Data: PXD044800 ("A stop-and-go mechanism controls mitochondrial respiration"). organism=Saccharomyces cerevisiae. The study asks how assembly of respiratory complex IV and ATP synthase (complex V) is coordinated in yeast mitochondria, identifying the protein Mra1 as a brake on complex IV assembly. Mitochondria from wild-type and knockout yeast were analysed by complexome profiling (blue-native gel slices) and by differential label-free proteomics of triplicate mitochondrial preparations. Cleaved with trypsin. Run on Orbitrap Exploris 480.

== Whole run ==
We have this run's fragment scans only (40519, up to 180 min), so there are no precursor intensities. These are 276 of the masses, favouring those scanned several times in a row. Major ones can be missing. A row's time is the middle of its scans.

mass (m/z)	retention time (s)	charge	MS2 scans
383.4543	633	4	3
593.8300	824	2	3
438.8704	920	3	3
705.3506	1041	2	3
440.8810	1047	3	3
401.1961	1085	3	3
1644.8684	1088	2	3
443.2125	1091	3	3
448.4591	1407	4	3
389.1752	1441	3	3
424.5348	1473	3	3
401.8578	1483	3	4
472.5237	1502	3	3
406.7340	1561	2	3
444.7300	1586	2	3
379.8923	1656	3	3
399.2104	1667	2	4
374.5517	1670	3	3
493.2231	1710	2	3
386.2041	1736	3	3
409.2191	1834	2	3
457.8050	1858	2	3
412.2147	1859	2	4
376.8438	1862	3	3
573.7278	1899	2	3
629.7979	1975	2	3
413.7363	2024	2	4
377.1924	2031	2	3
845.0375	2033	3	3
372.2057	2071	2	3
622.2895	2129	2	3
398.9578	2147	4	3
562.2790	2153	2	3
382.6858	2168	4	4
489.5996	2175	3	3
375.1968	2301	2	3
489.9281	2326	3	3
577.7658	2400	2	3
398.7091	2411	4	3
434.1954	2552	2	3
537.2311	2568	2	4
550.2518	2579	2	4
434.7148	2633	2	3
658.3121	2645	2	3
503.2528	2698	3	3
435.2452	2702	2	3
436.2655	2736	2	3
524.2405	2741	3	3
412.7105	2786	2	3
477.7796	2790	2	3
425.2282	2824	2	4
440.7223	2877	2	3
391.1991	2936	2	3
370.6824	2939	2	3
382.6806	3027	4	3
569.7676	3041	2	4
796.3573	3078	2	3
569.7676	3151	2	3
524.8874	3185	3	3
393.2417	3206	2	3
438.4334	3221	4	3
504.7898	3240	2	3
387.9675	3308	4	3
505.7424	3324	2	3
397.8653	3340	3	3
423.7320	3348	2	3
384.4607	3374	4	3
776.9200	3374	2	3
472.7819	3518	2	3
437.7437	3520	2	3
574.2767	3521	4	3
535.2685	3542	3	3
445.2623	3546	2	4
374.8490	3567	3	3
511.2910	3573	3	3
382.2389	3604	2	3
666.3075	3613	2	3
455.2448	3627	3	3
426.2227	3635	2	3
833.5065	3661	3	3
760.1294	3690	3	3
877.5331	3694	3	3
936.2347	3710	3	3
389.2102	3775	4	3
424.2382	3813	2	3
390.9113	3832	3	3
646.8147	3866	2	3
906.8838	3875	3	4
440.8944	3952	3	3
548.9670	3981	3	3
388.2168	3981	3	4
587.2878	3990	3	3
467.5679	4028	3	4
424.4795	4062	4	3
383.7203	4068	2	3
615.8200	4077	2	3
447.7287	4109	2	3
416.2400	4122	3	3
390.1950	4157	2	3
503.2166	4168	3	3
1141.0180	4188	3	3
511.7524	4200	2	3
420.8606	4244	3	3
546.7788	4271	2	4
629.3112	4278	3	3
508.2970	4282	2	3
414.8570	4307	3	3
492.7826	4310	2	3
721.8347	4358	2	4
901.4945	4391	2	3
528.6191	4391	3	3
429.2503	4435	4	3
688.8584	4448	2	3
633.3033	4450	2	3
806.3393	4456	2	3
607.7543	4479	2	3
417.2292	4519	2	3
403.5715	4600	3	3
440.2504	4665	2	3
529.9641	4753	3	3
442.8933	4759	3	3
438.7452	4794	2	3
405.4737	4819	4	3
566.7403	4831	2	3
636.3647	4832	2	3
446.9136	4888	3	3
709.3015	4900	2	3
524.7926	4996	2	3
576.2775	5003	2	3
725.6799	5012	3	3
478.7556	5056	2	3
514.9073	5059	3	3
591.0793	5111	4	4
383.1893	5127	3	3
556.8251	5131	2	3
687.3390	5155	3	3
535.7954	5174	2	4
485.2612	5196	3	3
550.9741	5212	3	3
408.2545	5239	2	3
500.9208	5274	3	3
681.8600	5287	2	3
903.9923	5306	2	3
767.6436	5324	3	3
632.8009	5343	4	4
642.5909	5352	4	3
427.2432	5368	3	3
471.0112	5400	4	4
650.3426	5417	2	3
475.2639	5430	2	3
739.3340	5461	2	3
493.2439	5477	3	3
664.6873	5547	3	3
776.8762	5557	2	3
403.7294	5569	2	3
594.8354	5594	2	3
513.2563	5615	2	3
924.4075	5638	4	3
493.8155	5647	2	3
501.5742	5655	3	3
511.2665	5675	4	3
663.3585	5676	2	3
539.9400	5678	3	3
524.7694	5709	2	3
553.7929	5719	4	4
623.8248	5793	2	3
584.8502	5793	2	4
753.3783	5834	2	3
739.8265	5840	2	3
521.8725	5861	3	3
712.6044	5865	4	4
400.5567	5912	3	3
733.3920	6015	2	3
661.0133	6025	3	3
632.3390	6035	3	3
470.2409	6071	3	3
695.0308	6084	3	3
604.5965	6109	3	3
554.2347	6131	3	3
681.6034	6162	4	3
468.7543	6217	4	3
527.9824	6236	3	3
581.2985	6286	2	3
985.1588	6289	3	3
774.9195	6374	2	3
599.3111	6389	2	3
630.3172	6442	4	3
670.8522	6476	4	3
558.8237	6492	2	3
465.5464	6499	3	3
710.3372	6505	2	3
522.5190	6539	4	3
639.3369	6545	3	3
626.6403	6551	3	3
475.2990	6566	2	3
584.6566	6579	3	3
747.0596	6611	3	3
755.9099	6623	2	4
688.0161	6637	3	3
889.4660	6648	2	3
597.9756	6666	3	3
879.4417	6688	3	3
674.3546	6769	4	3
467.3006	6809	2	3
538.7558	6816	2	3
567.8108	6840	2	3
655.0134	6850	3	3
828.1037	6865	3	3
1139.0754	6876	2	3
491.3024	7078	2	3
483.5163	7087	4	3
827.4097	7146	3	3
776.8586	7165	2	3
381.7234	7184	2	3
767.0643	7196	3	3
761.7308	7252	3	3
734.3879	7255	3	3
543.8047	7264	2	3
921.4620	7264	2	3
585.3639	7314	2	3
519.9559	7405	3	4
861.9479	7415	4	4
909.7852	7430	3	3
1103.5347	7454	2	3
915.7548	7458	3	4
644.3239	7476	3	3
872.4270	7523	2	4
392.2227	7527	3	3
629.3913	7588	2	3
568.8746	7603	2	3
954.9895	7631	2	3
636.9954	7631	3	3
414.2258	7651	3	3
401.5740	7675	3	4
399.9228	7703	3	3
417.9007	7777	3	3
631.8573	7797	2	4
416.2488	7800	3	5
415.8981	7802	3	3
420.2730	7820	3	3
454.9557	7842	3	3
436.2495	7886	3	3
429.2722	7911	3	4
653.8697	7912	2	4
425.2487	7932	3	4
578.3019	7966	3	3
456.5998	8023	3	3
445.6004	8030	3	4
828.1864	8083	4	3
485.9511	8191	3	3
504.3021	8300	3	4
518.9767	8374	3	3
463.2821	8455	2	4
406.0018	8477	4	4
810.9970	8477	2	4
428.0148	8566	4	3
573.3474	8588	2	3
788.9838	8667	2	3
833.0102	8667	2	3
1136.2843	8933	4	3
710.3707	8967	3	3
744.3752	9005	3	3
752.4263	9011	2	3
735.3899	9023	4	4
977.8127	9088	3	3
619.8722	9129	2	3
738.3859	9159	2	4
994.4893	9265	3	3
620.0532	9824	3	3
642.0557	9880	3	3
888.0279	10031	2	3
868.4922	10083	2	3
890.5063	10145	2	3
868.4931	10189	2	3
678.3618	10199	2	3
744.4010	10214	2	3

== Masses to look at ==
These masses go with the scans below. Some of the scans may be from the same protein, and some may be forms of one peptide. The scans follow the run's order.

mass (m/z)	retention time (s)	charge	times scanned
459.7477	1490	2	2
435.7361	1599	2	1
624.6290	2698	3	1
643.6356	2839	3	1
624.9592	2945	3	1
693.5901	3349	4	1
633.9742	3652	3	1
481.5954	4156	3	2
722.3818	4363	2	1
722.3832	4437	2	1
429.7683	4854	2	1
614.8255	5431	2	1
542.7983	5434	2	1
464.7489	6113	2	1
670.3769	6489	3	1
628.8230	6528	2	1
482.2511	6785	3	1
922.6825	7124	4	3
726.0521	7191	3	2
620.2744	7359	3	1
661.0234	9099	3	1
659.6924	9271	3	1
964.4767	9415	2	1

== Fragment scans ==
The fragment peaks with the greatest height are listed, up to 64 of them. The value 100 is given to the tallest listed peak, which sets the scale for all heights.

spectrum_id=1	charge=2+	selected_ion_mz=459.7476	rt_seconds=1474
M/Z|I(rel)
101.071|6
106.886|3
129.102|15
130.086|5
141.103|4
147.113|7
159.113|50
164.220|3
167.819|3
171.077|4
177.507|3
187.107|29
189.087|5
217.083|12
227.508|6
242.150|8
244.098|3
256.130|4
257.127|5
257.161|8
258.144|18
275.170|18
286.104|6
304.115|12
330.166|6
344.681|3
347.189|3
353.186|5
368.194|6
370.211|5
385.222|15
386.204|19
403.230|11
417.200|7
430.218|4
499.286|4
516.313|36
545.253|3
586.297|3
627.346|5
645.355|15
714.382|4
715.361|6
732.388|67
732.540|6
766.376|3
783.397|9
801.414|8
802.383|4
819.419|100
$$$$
Call: VSSEIQQK
Probability: 0.99
From: Mitochondrial escape protein 2 (YME2, P32843)
Explained peaks: Q immonium at 101.07, y1-H2O at 129.10, y1-NH3 at 130.09, y1 at 147.11, a2 at 159.11, b2 at 187.11, int. SE-CO at 189.09, int. SE at 217.08, int. IQ at 242.15, b3-H2O at 256.13, y2-H2O at 257.16, y2-NH3 at 258.14, y2 at 275.17, int. SSE-H2O at 286.10, int. SSE at 304.12, int. SEI at 330.17, y3-NH3 at 386.20, y3 at 403.23, int. SSEI at 417.20, y4-NH3 at 499.29, y4 at 516.31, y5-H2O at 627.35, y5 at 645.36, y6-H2O at 714.38, y6-NH3 at 715.36, y6 at 732.39, y7-H2O at 801.41, y7 at 819.42

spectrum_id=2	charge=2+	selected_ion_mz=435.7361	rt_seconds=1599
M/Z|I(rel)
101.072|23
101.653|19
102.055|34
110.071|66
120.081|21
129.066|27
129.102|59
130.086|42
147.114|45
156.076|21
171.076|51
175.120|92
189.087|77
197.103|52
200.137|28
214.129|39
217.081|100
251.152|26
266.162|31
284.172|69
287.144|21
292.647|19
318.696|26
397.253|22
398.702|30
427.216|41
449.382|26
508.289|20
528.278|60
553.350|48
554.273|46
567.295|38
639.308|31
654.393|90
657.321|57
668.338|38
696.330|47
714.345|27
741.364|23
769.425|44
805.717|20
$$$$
Call: TDTGVIHK
Probability: 0.99
From: Mitochondrial escape protein 2 (YME2, P32843)
Explained peaks: H immonium at 110.07, y1-H2O at 129.10, y1-NH3 at 130.09, y1 at 147.11, a2 at 189.09, b2 at 217.08, y2-H2O at 266.16, y2 at 284.17, y6-H2O^2 at 318.70, y3 at 397.25, precursor-NH3^2 at 427.22, y5 at 553.35, y6 at 654.39, y7 at 769.43

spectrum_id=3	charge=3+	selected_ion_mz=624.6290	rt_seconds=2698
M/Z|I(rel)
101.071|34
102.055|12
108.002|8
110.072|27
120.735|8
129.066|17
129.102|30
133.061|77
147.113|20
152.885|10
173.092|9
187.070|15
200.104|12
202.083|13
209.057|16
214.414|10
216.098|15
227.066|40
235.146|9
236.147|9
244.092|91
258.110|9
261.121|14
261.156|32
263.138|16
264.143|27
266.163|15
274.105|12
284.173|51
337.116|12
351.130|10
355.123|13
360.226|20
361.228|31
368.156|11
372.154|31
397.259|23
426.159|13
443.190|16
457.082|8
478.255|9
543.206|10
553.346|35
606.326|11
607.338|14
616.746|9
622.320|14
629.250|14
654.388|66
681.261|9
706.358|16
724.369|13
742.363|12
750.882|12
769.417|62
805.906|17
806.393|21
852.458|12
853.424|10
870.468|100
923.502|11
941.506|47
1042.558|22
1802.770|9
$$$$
Compared with scan 2, the neutral mass is about 1001.41 Da heavier. Recurring here: scan 2's y1, y2, y3, y5, y6 and y7.
Call: DQQAGESNTATDTGVIHK
Probability: 0.99
From: Mitochondrial escape protein 2 (YME2, P32843)
Explained peaks: Q immonium at 101.07, E immonium at 102.06, H immonium at 110.07, int. AG at 129.07, y1-H2O at 129.10, y1 at 147.11, int. TA at 173.09, int. GE at 187.07, int. QA at 200.10, int. SN at 202.08, a2 at 216.10, b2-NH3 at 227.07, b2 at 244.09, int. AGE at 258.11, y2-H2O at 266.16, int. GES at 274.11, y2 at 284.17, b3-NH3 at 355.12, b3 at 372.15, y3 at 397.26, b4-NH3 at 426.16, b4 at 443.19, y5 at 553.35, y12^2 at 622.32, b6 at 629.25, y6 at 654.39, y14-H2O^2 at 706.36, y15-NH3^2 at 742.36, y15^2 at 750.88, y7 at 769.42, y16-H2O^2 at 805.91, y16-NH3^2 at 806.39, y8-H2O at 852.46, y8 at 870.47, y9-H2O at 923.50, y9 at 941.51, y10 at 1042.56

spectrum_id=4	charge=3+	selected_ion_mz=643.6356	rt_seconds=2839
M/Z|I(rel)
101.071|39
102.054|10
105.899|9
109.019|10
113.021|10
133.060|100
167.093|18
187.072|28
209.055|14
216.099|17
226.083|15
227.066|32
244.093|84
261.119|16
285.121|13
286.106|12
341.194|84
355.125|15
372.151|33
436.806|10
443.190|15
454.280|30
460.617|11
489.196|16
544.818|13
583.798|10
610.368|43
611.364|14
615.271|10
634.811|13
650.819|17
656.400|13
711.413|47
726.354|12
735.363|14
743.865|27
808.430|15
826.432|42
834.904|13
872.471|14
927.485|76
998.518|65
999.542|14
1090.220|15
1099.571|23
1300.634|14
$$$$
Against scan 3, this peptide measures about 57.02 Da heavier. Shared peaks include scan 3's b2, b3 and b4. Shifted by that mass: scan 3's y2 to 341.19, y3 to 454.28, y5 to 610.37, y6 to 711.41, y7 to 826.43.
Call: DQQAGESNTATDTGVIH[+57.0215]K
Probability: 0.60
Alternatives: DQQAGESNTATDTGVIHK[+57.0215] (0.15); another sequence or form (0.25)
From: Mitochondrial escape protein 2 (YME2, P32843), if the peptide is right
Explained peaks for the first candidate: Q immonium at 101.07, E immonium at 102.05, int. GE at 187.07, a2 at 216.10, b2-H2O at 226.08, b2-NH3 at 227.07, b2 at 244.09, y2 at 341.19, b3-NH3 at 355.13, b3 at 372.15, b4 at 443.19, y3 at 454.28, y5 at 610.37, y12^2 at 650.82, y6 at 711.41, y14^2 at 743.87, y7-H2O at 808.43, y7 at 826.43, y16-NH3^2 at 834.90, y8 at 927.49, y9 at 998.52, y10 at 1099.57, y12 at 1300.63

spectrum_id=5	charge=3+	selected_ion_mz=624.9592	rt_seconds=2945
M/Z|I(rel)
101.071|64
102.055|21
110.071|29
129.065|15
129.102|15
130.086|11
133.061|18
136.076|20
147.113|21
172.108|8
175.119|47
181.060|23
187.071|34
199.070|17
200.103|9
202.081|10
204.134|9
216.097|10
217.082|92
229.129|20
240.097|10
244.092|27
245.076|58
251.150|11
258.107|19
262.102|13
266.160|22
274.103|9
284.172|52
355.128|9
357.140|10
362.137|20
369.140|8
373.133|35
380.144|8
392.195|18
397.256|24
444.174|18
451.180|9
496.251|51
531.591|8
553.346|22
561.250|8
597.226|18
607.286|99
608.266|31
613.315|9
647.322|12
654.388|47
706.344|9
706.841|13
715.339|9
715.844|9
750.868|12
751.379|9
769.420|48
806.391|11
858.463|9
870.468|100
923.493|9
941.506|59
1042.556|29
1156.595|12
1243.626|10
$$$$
Compared with scan 3, this peptide measures about 0.99 Da heavier. The peaks in common include scan 3's y3, y5, y6, y7, y8, y9, y10 and y15^2. Moved by the same mass: scan 3's b2 to 245.08, b4 to 444.17.
Call: DQ[+0.9840]QAGESNTATDTGVIHK
Probability: 0.80
Alternatives: DQQ[+0.9840]AGESNTATDTGVIHK (0.15)
From: Mitochondrial escape protein 2 (YME2, P32843)
Explained peaks for the first candidate: Q immonium at 101.07, E immonium at 102.06, H immonium at 110.07, int. AG at 129.07, y1-H2O at 129.10, y1-NH3 at 130.09, y1 at 147.11, int. QA-CO at 172.11, int. GE at 187.07, int. QA at 200.10, int. SN at 202.08, int. NT at 216.10, a2 at 217.08, b2 at 245.08, int. IH at 251.15, int. Q[+0.9840]Q at 258.11, y2-H2O at 266.16, int. GES at 274.10, y2 at 284.17, b3-H2O at 355.13, b3 at 373.13, y3 at 397.26, b4 at 444.17, y5 at 553.35, y12-H2O^2 at 613.32, y6 at 654.39, y14-H2O^2 at 706.34, y14-NH3^2 at 706.84, y15^2 at 750.87, y7 at 769.42, y16-NH3^2 at 806.39, y8 at 870.47, y9-H2O at 923.49, y9 at 941.51, y10 at 1042.56, y11 at 1156.60, y12 at 1243.63

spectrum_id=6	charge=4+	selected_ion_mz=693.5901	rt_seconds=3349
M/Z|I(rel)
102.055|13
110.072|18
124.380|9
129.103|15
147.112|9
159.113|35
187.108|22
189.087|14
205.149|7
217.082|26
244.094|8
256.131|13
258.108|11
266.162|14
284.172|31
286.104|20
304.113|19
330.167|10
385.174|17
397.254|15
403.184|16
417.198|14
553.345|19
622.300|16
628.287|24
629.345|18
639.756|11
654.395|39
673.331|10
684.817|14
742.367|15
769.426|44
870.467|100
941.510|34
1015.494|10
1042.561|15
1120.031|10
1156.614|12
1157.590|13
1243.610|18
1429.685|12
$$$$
Against scan 3, the neutral mass is about 899.47 Da heavier. Recurring here: scan 3's y2, y3, y5, y6, y7, y8, y9 and y10.
Call: VSSEIQQKDQQAGESNTATDTGVIHK
Probability: 0.99
From: Mitochondrial escape protein 2 (YME2, P32843)
Explained peaks: E immonium at 102.06, H immonium at 110.07, y1-H2O at 129.10, y1 at 147.11, a2 at 159.11, b2 at 187.11, int. SE-CO at 189.09, int. SE at 217.08, int. DQ at 244.09, b3-H2O at 256.13, int. AGE at 258.11, y2-H2O at 266.16, y2 at 284.17, int. SSE-H2O at 286.10, int. SSE at 304.11, int. SEI at 330.17, b4-H2O at 385.17, y3 at 397.25, b4 at 403.18, int. SSEI at 417.20, y5 at 553.35, y6 at 654.40, y15-NH3^2 at 742.37, y7 at 769.43, y8 at 870.47, y9 at 941.51, b9 at 1015.49, y10 at 1042.56, y21-NH3^2 at 1120.03, y11 at 1156.61, y12 at 1243.61, y14 at 1429.69

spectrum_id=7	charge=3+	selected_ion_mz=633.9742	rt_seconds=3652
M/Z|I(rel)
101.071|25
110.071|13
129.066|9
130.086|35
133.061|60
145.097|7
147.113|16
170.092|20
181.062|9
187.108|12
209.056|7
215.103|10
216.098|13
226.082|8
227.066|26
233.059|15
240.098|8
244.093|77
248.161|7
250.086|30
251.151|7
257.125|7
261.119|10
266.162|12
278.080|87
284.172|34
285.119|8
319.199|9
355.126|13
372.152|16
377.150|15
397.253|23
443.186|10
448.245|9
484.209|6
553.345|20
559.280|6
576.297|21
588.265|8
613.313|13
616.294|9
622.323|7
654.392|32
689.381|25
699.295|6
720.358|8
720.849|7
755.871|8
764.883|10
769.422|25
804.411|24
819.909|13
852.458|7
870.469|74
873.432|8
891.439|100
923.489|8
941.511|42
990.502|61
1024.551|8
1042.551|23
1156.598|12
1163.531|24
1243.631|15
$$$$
Call: no peptide assigned

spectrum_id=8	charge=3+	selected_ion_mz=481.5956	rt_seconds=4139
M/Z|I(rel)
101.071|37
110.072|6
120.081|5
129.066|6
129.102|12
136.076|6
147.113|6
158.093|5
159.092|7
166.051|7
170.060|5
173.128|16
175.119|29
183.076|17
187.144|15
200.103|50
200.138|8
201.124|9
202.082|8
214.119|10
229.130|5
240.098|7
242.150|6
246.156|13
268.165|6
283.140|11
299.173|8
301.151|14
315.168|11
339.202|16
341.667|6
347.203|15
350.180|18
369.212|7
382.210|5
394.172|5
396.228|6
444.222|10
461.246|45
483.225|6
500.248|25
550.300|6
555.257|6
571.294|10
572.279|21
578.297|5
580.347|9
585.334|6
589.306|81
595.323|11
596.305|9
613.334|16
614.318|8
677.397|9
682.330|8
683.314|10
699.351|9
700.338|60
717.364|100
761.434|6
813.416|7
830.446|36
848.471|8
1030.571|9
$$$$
Call: AQVNSLIQQNTAR
Probability: 0.99
From: Mitochondrial escape protein 2 (YME2, P32843)
Explained peaks: Q immonium at 101.07, y1-NH3 at 158.09, int. SL-CO at 173.13, y1 at 175.12, b2-NH3 at 183.08, b2 at 200.10, int. SL at 201.12, int. NS at 202.08, int. VN at 214.12, y2-NH3 at 229.13, int. IQ at 242.15, y2 at 246.16, int. VNS-H2O at 283.14, b3 at 299.17, int. VNS at 301.15, int. NSL at 315.17, y3 at 347.20, y6-H2O^2 at 350.18, y10^3 at 382.21, y4-NH3 at 444.22, y4 at 461.25, b5-NH3 at 483.23, b5 at 500.25, y5-H2O at 571.29, y5-NH3 at 572.28, a6 at 585.33, y5 at 589.31, b6-H2O at 595.32, b6-NH3 at 596.31, b6 at 613.33, y6-H2O at 699.35, y6-NH3 at 700.34, y6 at 717.36, y7-NH3 at 813.42, y7 at 830.45, y9 at 1030.57

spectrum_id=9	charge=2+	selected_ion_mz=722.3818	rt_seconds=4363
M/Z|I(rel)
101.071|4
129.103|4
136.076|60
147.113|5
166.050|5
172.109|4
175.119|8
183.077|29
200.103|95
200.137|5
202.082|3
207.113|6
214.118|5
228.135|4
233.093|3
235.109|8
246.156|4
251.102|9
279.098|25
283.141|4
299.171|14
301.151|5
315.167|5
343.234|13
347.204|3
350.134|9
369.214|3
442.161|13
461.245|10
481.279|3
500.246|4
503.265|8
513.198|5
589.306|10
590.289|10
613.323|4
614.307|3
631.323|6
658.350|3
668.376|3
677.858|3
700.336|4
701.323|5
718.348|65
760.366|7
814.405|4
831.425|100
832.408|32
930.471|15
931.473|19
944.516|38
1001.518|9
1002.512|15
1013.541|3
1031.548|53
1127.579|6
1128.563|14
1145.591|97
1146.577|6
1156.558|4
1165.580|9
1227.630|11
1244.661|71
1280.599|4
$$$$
Relative to scan 8, the neutral mass is about 0.98 Da heavier. The peaks in common include scan 8's b2, b3, b5, y1, y2, y3 and y4. Moved by the same mass: scan 8's y5 to 590.29, y6 to 718.35, y7 to 831.43, y9 to 1031.55.
Call: AQVNSLIQQ[+0.9840]NTAR
Probability: 0.75
Alternatives: AQVNSLIQ[+0.9840]QNTAR (0.20)
From: Mitochondrial escape protein 2 (YME2, P32843)
Explained peaks for the first candidate: Q immonium at 101.07, a2 at 172.11, y1 at 175.12, b2-NH3 at 183.08, b2 at 200.10, int. NS at 202.08, int. VN at 214.12, int. QV at 228.14, y2 at 246.16, int. VNS-H2O at 283.14, b3 at 299.17, int. VNS at 301.15, int. NSL at 315.17, y3 at 347.20, y4 at 461.25, b5 at 500.25, y5 at 590.29, y12-H2O^2 at 677.86, y6-H2O at 700.34, y6-NH3 at 701.32, y6 at 718.35, y7-NH3 at 814.41, y7 at 831.43, y8 at 944.52, y9-H2O at 1013.54, y9 at 1031.55, y10-H2O at 1127.58, y10-NH3 at 1128.56, y10 at 1145.59, y11-NH3 at 1227.63, y11 at 1244.66

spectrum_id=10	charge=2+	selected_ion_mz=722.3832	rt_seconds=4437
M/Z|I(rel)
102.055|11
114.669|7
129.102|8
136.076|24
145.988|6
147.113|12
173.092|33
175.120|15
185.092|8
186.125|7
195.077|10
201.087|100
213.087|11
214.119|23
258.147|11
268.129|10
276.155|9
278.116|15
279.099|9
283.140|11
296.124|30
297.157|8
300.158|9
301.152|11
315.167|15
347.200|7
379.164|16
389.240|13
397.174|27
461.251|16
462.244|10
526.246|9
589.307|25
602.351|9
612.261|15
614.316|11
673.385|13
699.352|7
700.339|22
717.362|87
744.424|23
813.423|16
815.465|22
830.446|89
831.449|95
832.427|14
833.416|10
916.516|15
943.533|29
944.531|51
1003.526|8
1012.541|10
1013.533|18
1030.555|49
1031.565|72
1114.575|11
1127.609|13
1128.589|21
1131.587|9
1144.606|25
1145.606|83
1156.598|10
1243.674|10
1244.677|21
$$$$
Relative to scan 8, this peptide measures about 0.99 Da heavier. The peaks in common include scan 8's y1, y3, y4, y5, y6, y7 and y9. Moved by the same mass: that scan's b2 to 201.09, b3 to 300.16, b6 to 614.32.
Call: AQ[+0.9840]VNSLIQQNTAR
Probability: 0.98
From: Mitochondrial escape protein 2 (YME2, P32843)
Explained peaks: a2 at 173.09, y1 at 175.12, int. VN-CO at 186.13, b2 at 201.09, int. VN at 214.12, int. VNS-H2O at 283.14, int. NSL-H2O at 297.16, b3 at 300.16, int. VNS at 301.15, int. NSL at 315.17, y3 at 347.20, b4-NH3 at 397.17, y4 at 461.25, y5 at 589.31, b6 at 614.32, y6-H2O at 699.35, y6-NH3 at 700.34, y6 at 717.36, y7-NH3 at 813.42, y7 at 830.45, y7 isotope at 831.45, y8 at 943.53, y9-H2O at 1012.54, y9-NH3 at 1013.53, y9 at 1030.56, y10 at 1144.61, y11 at 1243.67

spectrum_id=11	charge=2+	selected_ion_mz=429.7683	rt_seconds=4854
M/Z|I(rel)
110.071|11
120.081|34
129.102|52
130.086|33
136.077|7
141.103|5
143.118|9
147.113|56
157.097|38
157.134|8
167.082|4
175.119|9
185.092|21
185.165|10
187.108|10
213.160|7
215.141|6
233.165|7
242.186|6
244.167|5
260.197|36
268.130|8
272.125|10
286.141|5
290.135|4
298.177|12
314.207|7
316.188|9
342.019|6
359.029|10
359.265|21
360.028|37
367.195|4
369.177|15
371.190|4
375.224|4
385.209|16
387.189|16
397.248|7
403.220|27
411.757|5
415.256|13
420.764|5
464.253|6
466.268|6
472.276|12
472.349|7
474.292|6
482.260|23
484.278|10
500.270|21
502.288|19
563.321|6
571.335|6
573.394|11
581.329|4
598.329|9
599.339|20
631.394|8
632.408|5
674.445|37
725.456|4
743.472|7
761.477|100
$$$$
Call: PSTTIVIK
Probability: 0.99
From: Mitochondrial escape protein 2 (YME2, P32843)
Explained peaks: y1-H2O at 129.10, y1-NH3 at 130.09, y1 at 147.11, a2 at 157.10, b2-H2O at 167.08, b2 at 185.09, int. IV-CO at 185.17, int. IV at 213.16, int. TI at 215.14, y2-H2O at 242.19, y2 at 260.20, b3-H2O at 268.13, int. STT-H2O at 272.13, b3 at 286.14, int. STT at 290.14, int. TTI-H2O at 298.18, int. TIV at 314.21, int. TTI at 316.19, y3 at 359.27, b4-H2O at 369.18, b4 at 387.19, int. STTI at 403.22, int. TTIV at 415.26, precursor-H2O^2 at 420.76, a5 at 472.28, y4 at 472.35, b5-H2O at 482.26, b5 at 500.27, y5 at 573.39, b6-H2O at 581.33, b6 at 599.34, y6 at 674.45, y7-H2O at 743.47, y7 at 761.48

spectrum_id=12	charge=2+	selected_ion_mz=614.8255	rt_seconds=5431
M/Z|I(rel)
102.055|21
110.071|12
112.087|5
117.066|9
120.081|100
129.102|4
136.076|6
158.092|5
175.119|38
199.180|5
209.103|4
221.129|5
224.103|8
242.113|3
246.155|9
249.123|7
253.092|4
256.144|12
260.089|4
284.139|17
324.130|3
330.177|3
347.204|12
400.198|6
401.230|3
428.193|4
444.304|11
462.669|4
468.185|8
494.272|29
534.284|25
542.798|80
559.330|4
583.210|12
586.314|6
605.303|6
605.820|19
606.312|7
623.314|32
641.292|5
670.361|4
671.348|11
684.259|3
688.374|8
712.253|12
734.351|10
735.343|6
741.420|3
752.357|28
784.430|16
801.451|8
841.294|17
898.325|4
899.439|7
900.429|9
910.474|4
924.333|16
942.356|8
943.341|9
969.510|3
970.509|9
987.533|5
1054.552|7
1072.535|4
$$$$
Call: GSPWIEDLRR
Probability: 0.99
From: Mitochondrial escape protein 2 (YME2, P32843)
Explained peaks: E immonium at 102.06, R-NH3 immonium at 112.09, a2 at 117.07, y1-NH3 at 158.09, y1 at 175.12, b3-H2O at 224.10, b3 at 242.11, int. PW-CO at 256.14, int. PW at 284.14, a4 at 400.20, y6^2 at 401.23, b4 at 428.19, y3 at 444.30, y7^2 at 494.27, y8-NH3^2 at 534.28, y8^2 at 542.80, y4 at 559.33, y9^2 at 586.31, precursor-H2O^2 at 605.82, precursor-NH3^2 at 606.31, int. PWIED at 641.29, y5-H2O at 670.36, y5-NH3 at 671.35, y5 at 688.37, y6-NH3 at 784.43, y6 at 801.45, y7-NH3 at 970.51, y7 at 987.53

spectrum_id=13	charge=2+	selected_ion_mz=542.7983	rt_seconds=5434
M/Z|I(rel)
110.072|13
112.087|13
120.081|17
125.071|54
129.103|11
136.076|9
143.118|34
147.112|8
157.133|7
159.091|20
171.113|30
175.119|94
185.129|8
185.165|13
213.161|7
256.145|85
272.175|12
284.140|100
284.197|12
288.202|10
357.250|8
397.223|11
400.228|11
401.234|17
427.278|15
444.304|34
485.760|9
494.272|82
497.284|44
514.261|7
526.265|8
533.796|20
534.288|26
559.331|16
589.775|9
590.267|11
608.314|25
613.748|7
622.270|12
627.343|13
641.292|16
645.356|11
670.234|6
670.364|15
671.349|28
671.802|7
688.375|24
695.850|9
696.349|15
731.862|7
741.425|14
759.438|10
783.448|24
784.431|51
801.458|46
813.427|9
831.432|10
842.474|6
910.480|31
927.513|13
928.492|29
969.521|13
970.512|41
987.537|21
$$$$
Relative to scan 12, the neutral mass is about 144.05 Da lighter. Shared peaks include scan 12's y1, y3, y4, y5, y6, y6^2, y7 and y7^2. Moved by the same mass: that scan's b4 to 284.14 (b2 here).
Call: PWIEDLRR
Probability: 0.98
From: Mitochondrial escape protein 2 (YME2, P32843)
Explained peaks: R-NH3 immonium at 112.09, W immonium at 159.09, y1 at 175.12, a2 at 256.15, b2 at 284.14, b3 at 397.22, y6^2 at 401.23, y3-NH3 at 427.28, y3 at 444.30, y7-NH3^2 at 485.76, y7^2 at 494.27, int. EDLR at 514.26, b4 at 526.27, precursor-H2O^2 at 533.80, precursor-NH3^2 at 534.29, y4 at 559.33, b5 at 641.29, y5-H2O at 670.36, y5-NH3 at 671.35, y5 at 688.38, y6-H2O at 783.45, y6-NH3 at 784.43, y6 at 801.46, b7 at 910.48, y7-H2O at 969.52, y7-NH3 at 970.51, y7 at 987.54

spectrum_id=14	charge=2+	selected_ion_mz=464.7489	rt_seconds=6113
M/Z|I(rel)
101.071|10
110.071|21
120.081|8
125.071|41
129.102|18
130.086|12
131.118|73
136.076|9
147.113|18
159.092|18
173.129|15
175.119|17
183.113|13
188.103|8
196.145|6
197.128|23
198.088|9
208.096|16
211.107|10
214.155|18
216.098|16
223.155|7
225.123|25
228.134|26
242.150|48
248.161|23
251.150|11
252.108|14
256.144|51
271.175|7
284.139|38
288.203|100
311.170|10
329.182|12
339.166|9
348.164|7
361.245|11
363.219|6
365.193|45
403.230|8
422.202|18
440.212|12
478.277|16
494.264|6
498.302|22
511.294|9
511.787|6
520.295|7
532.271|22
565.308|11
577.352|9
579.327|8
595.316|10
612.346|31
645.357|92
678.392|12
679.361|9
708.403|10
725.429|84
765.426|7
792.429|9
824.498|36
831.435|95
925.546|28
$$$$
Against scan 13, the neutral mass is about 156.10 Da lighter. The peaks in common include that scan's b2 and y1. Shifted by that mass: that scan's y3 to 288.20 (y2 here), y4 to 403.23 (y3 here), y5 to 532.27 (y4 here), y6 to 645.36 (y5 here), y7 to 831.44 (y6 here).
Call: PWIEDLR
Probability: 0.99
From: Mitochondrial escape protein 2 (YME2, P32843)
Explained peaks: W immonium at 159.09, y1 at 175.12, a2 at 256.14, y2-NH3 at 271.18, b2 at 284.14, y2 at 288.20, y3 at 403.23, y4 at 532.27, y5 at 645.36, y6 at 831.44

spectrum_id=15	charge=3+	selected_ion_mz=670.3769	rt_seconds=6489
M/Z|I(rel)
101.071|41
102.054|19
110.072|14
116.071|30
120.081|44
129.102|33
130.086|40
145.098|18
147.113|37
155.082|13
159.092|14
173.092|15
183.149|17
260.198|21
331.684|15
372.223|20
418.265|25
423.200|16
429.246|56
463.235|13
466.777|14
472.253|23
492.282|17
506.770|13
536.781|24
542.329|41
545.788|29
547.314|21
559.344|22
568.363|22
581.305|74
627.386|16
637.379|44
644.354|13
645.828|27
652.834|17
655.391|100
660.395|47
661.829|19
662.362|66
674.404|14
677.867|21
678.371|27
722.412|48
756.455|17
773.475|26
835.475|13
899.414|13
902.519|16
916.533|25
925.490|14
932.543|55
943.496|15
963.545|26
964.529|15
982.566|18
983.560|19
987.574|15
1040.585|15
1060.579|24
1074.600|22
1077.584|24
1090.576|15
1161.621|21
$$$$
Call: IRNLASPPNNPIYGLELK
Probability: 0.90
From: Mitochondrial escape protein 2 (YME2, P32843)
Explained peaks: E immonium at 102.05, y1-H2O at 129.10, y1-NH3 at 130.09, y1 at 147.11, y2 at 260.20, int. PPNN at 423.20, y8^2 at 466.78, y5-NH3 at 542.33, y5 at 559.34, b5 at 568.36, b6-H2O at 637.38, b12^2 at 644.35, b6 at 655.39, y12^2 at 677.87, y12^2 isotope at 678.37, y6 at 722.41, y8 at 932.54, b9 at 963.55, b10 at 1077.58

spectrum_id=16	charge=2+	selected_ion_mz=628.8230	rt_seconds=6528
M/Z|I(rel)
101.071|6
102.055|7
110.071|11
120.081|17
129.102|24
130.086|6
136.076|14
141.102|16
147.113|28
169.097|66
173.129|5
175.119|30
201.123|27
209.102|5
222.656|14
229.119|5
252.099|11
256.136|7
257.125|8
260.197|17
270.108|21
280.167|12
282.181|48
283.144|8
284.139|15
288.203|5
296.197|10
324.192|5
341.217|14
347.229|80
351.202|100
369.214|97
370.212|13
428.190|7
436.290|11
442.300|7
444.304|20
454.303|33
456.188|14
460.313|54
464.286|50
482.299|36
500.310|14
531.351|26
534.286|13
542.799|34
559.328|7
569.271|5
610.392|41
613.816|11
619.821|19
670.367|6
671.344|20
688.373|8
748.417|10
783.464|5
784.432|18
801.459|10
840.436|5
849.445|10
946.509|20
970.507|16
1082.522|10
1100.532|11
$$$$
Against scan 12, the neutral mass is about 27.99 Da heavier. Recurring here: scan 12's y1, y3, y4, y5, y6 and y8^2. Shifted by that mass: that scan's b3 to 270.11, b4 to 456.19.
Call: [+27.9949]-GSPWIEDLRR
Probability: 0.80
Alternatives: GS[+27.9949]PWIEDLRR (0.05); another sequence or form (0.15)
From: Mitochondrial escape protein 2 (YME2, P32843)
Explained peaks for the first candidate: E immonium at 102.06, y1 at 175.12, b3-H2O at 252.10, b3 at 270.11, a4 at 428.19, y3 at 444.30, b4 at 456.19, y8-NH3^2 at 534.29, y8^2 at 542.80, y4 at 559.33, b5 at 569.27, precursor-H2O^2 at 619.82, y5-H2O at 670.37, y5-NH3 at 671.34, y5 at 688.37, y6-NH3 at 784.43, y6 at 801.46, y7-NH3 at 970.51, b9 at 1082.52

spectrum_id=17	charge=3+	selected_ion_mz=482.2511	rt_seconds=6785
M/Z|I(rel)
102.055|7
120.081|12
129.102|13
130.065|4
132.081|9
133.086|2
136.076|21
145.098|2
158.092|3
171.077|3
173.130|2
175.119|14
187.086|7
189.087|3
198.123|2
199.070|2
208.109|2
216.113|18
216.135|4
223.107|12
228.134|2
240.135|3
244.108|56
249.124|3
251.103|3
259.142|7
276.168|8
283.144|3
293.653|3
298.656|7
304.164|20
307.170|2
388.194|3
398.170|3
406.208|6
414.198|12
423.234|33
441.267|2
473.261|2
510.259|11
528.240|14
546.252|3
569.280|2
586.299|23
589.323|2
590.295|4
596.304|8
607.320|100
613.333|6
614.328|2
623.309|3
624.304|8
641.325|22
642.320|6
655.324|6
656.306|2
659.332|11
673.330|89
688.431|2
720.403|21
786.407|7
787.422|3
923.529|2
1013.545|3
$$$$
Call: ESSKNLLSYFTR
Probability: 0.99
From: Mitochondrial escape protein 2 (YME2, P32843)
Explained peaks: a1 at 102.06, F immonium at 120.08, Y immonium at 136.08, y1-NH3 at 158.09, y1 at 175.12, a2 at 189.09, int. SK-H2O at 198.12, b2-H2O at 199.07, int. SK at 216.14, int. SY-CO at 223.11, int. NL at 228.13, int. FT at 249.12, int. SY at 251.10, y2-NH3 at 259.14, y2 at 276.17, y4^2 at 293.65, int. SYF at 398.17, y3-NH3 at 406.21, b4-H2O at 414.20, y3 at 423.23, b5-H2O at 528.24, b5 at 546.25, y4 at 586.30, b6-H2O at 641.33, y5-H2O at 655.32, y5-NH3 at 656.31, b6 at 659.33, y5 at 673.33, y6 at 786.41, y8 at 1013.55

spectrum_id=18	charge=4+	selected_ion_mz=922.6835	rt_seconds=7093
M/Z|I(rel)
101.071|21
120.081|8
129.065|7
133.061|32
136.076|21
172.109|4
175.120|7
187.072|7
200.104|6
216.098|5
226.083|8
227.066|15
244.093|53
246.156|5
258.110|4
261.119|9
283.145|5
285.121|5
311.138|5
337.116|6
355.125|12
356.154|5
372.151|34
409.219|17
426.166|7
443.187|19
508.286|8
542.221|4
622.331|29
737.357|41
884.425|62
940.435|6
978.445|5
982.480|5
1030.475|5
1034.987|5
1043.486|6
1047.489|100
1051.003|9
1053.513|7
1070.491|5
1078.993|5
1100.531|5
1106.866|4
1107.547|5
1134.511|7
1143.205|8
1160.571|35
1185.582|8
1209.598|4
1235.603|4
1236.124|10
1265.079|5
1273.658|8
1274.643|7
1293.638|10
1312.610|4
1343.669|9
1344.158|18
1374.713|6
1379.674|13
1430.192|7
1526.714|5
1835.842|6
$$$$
Compared with scan 3, the neutral mass is about 1815.84 Da heavier. Recurring here: that scan's b2, b3 and b4.
Call: DQQAGESNTATDTGVIHKSDEETLIYFDNVYAR
Probability: 0.99
From: Mitochondrial escape protein 2 (YME2, P32843)
Explained peaks: Q immonium at 101.07, F immonium at 120.08, int. AG at 129.07, Y immonium at 136.08, int. QA-CO at 172.11, y1 at 175.12, int. GE at 187.07, int. QA at 200.10, a2 at 216.10, b2-H2O at 226.08, b2-NH3 at 227.07, b2 at 244.09, y2 at 246.16, int. AGE at 258.11, int. YF-CO at 283.15, int. YF at 311.14, b3-NH3 at 355.13, b3 at 372.15, y3 at 409.22, b4-NH3 at 426.17, b4 at 443.19, y4 at 508.29, y5 at 622.33, y6 at 737.36, y7 at 884.43, y8 at 1047.49, y9 at 1160.57, y10 at 1273.66, b25-NH3^2 at 1312.61, y11 at 1374.71, b18-H2O at 1835.84

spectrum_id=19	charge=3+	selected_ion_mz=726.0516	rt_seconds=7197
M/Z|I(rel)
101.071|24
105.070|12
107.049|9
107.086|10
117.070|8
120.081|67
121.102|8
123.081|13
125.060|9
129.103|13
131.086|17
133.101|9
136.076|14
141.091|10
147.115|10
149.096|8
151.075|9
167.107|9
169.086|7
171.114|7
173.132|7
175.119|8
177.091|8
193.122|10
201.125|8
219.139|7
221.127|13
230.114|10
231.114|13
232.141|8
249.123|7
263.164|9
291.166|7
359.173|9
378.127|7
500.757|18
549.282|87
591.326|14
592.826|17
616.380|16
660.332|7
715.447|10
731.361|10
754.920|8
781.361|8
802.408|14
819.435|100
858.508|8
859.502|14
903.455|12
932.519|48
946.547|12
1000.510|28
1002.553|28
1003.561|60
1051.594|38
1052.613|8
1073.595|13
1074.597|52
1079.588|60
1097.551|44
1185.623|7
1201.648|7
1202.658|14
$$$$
Call: RYGTIIDIFPPTAANN[+0.9840]NVAK
Probability: 0.35
Alternatives: RYGTIIDIFPPTAAN[+0.9840]NNVAK (0.30); RYGTIIDIFPPTAANNN[+0.9840]VAK (0.30)
From: Mitochondrial escape protein 2 (YME2, P32843)
Explained peaks for the first candidate: F immonium at 120.08, y1-H2O at 129.10, Y immonium at 136.08, y1 at 147.12, int. VA at 171.11, y2-NH3 at 201.13, b4-NH3^2 at 231.11, y10^2 at 500.76, y11^2 at 549.28, b5 at 591.33, y6 at 660.33, y7 at 731.36, y8 at 802.41, b7 at 819.44, y9 at 903.46, b8 at 932.52, y10 at 1000.51, a9 at 1051.59, b9 at 1079.59, y11 at 1097.55

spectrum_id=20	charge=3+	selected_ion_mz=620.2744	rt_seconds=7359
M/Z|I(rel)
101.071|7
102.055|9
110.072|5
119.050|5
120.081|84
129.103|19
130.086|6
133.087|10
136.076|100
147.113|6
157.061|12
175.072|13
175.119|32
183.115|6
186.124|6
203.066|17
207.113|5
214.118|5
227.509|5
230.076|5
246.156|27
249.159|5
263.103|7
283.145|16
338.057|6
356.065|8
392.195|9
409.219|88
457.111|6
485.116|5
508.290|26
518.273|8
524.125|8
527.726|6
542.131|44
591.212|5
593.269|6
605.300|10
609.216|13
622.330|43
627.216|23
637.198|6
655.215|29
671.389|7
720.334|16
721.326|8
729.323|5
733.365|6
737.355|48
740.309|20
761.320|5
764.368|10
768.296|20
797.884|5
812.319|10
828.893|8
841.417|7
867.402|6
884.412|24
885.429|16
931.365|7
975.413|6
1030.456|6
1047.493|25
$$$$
Against scan 18, the neutral mass is about 1828.90 Da lighter. The peaks in common include that scan's y1, y2, y3, y4, y5, y6, y7 and y8.
Call: SDEETLIYFDNVYAR and an aluminium ion in place of three protons (+23.958 Da), position not fixed by the fragments
Probability: 0.90
From: Mitochondrial escape protein 2 (YME2, P32843)
Explained peaks: E immonium at 102.06, F immonium at 120.08, Y immonium at 136.08, a2 at 175.07, y1 at 175.12, int. NV-CO at 186.12, b2 at 203.07, int. NV at 214.12, int. DN at 230.08, y2 at 246.16, int. FD at 263.10, y3-NH3 at 392.20, y3 at 409.22, a4 at 457.11, b4 at 485.12, y4 at 508.29, y5-NH3 at 605.30, y5 at 622.33, y6-NH3 at 720.33, y6 at 737.36, y12^2 at 764.37, b7 at 812.32, y13^2 at 828.89, y7-NH3 at 867.40, y7 at 884.41, y8-NH3 at 1030.46, y8 at 1047.49

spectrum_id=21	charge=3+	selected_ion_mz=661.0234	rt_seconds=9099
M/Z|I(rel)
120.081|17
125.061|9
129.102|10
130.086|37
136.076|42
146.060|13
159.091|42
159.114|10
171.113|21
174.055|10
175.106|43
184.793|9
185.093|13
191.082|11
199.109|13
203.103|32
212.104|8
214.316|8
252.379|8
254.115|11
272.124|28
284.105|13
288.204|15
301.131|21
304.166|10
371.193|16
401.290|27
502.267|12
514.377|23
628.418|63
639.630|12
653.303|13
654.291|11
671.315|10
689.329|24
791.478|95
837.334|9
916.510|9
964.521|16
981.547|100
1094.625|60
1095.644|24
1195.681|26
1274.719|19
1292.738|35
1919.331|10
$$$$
Call: TTSVWNPTLW[+3.9949]YNLLLR
Probability: 0.90
From: Mitochondrial escape protein 2 (YME2, P32843)
Explained peaks: Y immonium at 136.08, W immonium at 159.09, int. PT-CO at 171.11, a2 at 175.11, b2-H2O at 185.09, int. PT at 199.11, b2 at 203.10, int. NP at 212.10, b3-H2O at 272.12, y2 at 288.20, int. WN at 301.13, int. LW[+3.9949] at 304.17, b4-H2O at 371.19, y3 at 401.29, int. PTLW[+3.9949] at 502.27, y4 at 514.38, y5 at 628.42, b6-H2O at 671.32, b6 at 689.33, y6 at 791.48, y7-NH3 at 964.52, y7 at 981.55, y8 at 1094.63, y9 at 1195.68, y10-H2O at 1274.72, y10 at 1292.74

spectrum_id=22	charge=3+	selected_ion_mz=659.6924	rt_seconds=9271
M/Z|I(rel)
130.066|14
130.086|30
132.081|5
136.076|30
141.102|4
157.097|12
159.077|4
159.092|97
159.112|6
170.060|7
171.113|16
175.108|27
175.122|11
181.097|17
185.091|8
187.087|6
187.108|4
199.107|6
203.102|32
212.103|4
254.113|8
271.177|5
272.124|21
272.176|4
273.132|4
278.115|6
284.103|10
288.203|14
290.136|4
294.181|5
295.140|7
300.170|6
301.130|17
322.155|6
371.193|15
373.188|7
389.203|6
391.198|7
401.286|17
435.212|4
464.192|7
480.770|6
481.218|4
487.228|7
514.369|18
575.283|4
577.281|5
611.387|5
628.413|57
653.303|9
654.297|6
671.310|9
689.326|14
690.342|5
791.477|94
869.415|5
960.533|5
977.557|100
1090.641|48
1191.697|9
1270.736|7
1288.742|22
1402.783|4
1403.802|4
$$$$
Against scan 21, the neutral mass is about 3.99 Da lighter. Shared peaks include scan 21's b2, b6, y2, y3, y4, y5 and y6. Shifted by that mass: that scan's y7 to 977.56, y8 to 1090.64, y9 to 1191.70, y10 to 1288.74.
Call: TTSVWNPTLWYNLLLR
Probability: 0.99
From: Mitochondrial escape protein 2 (YME2, P32843)
Explained peaks: Y immonium at 136.08, W immonium at 159.09, int. SV-CO at 159.11, int. PT-CO at 171.11, a2 at 175.11, y1 at 175.12, int. PT-H2O at 181.10, b2-H2O at 185.09, int. SV at 187.11, int. PT at 199.11, b2 at 203.10, int. NP at 212.10, y2-NH3 at 271.18, b3-H2O at 272.12, int. LW-CO at 272.18, int. YN at 278.12, y2 at 288.20, b3 at 290.14, int. LW at 300.17, int. WN at 301.13, b4-H2O at 371.19, int. SVW at 373.19, b4 at 389.20, int. YNL at 391.20, y3 at 401.29, int. WYN at 464.19, y7-NH3^2 at 480.77, int. SVWN at 487.23, y4 at 514.37, b5 at 575.28, int. LWYN at 577.28, y5-NH3 at 611.39, y5 at 628.41, b6-H2O at 671.31, b6 at 689.33, y6 at 791.48, b8-H2O at 869.42, y7-NH3 at 960.53, y7 at 977.56, y8 at 1090.64, y9 at 1191.70, y10-H2O at 1270.74, y10 at 1288.74, y11 at 1402.78

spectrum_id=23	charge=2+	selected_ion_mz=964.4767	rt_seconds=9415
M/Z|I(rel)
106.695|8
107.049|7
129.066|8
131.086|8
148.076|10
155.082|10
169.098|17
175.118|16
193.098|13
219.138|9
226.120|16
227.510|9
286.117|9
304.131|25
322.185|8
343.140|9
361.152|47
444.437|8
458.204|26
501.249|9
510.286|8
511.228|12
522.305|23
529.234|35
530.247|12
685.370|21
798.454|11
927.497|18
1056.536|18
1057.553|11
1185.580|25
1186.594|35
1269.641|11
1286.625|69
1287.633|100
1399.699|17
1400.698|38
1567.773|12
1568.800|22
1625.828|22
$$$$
Call: [+27.9949]-FQGPALTEEEIYSLFR
Probability: 0.85
Alternatives: another sequence or form (0.15)
From: Mitochondrial escape protein 2 (YME2, P32843)
Explained peaks: a1 at 148.08, int. GP at 155.08, int. PA at 169.10, y1 at 175.12, int. GPA at 226.12, b2-H2O at 286.12, b2 at 304.13, y2 at 322.19, b3-H2O at 343.14, b3 at 361.15, b4 at 458.20, a5 at 501.25, b5-H2O at 511.23, y4 at 522.31, b5 at 529.23, y5 at 685.37, y6 at 798.45, y7 at 927.50, y8 at 1056.54, y9 at 1185.58, y9 isotope at 1186.59, y10 at 1286.63, y10 isotope at 1287.63, y11 at 1399.70, y13 at 1567.77

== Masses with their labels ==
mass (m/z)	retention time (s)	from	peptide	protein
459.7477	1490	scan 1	VSSEIQQK	YME2
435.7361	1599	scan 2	TDTGVIHK	YME2
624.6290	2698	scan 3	DQQAGESNTATDTGVIHK	YME2
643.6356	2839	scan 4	DQQAGESNTATDTGVIH[+57.0215]K (uncertain)	YME2, if the peptide is right
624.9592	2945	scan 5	DQ[+0.9840]QAGESNTATDTGVIHK (site uncertain)	YME2
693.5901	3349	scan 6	VSSEIQQKDQQAGESNTATDTGVIHK	YME2
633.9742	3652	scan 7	unknown	-
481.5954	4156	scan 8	AQVNSLIQQNTAR	YME2
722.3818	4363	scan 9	AQVNSLIQQ[+0.9840]NTAR (site uncertain)	YME2
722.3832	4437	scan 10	AQ[+0.9840]VNSLIQQNTAR	YME2
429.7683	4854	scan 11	PSTTIVIK	YME2
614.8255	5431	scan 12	GSPWIEDLRR	YME2
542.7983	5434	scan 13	PWIEDLRR	YME2
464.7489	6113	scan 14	PWIEDLR	YME2
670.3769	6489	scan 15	IRNLASPPNNPIYGLELK	YME2
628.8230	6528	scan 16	[+27.9949]-GSPWIEDLRR (site uncertain)	YME2
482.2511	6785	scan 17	ESSKNLLSYFTR	YME2
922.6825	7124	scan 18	DQQAGESNTATDTGVIHKSDEETLIYFDNVYAR	YME2
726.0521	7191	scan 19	RYGTIIDIFPPTAANN[+0.9840]NVAK (site uncertain)	YME2
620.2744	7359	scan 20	SDEETLIYFDNVYAR + an aluminium ion in place of three protons (+23.958 Da) (site open)	YME2
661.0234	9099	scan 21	TTSVWNPTLW[+3.9949]YNLLLR	YME2
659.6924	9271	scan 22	TTSVWNPTLWYNLLLR	YME2
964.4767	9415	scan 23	[+27.9949]-FQGPALTEEEIYSLFR	YME2

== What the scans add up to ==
- Scans 1, 2, 3, 5, 6, 8, 9, 10, 11, 12, 13, 14, 15, 16, 17, 18, 19, 20, 21, 22 and 23: 16 peptides of Mitochondrial escape protein 2 (YME2, P32843). These scans cover residues 45-101, 112-129, 153-177, 185-194 and 196-239 of its 850 residues. Scan 4 may belong here too.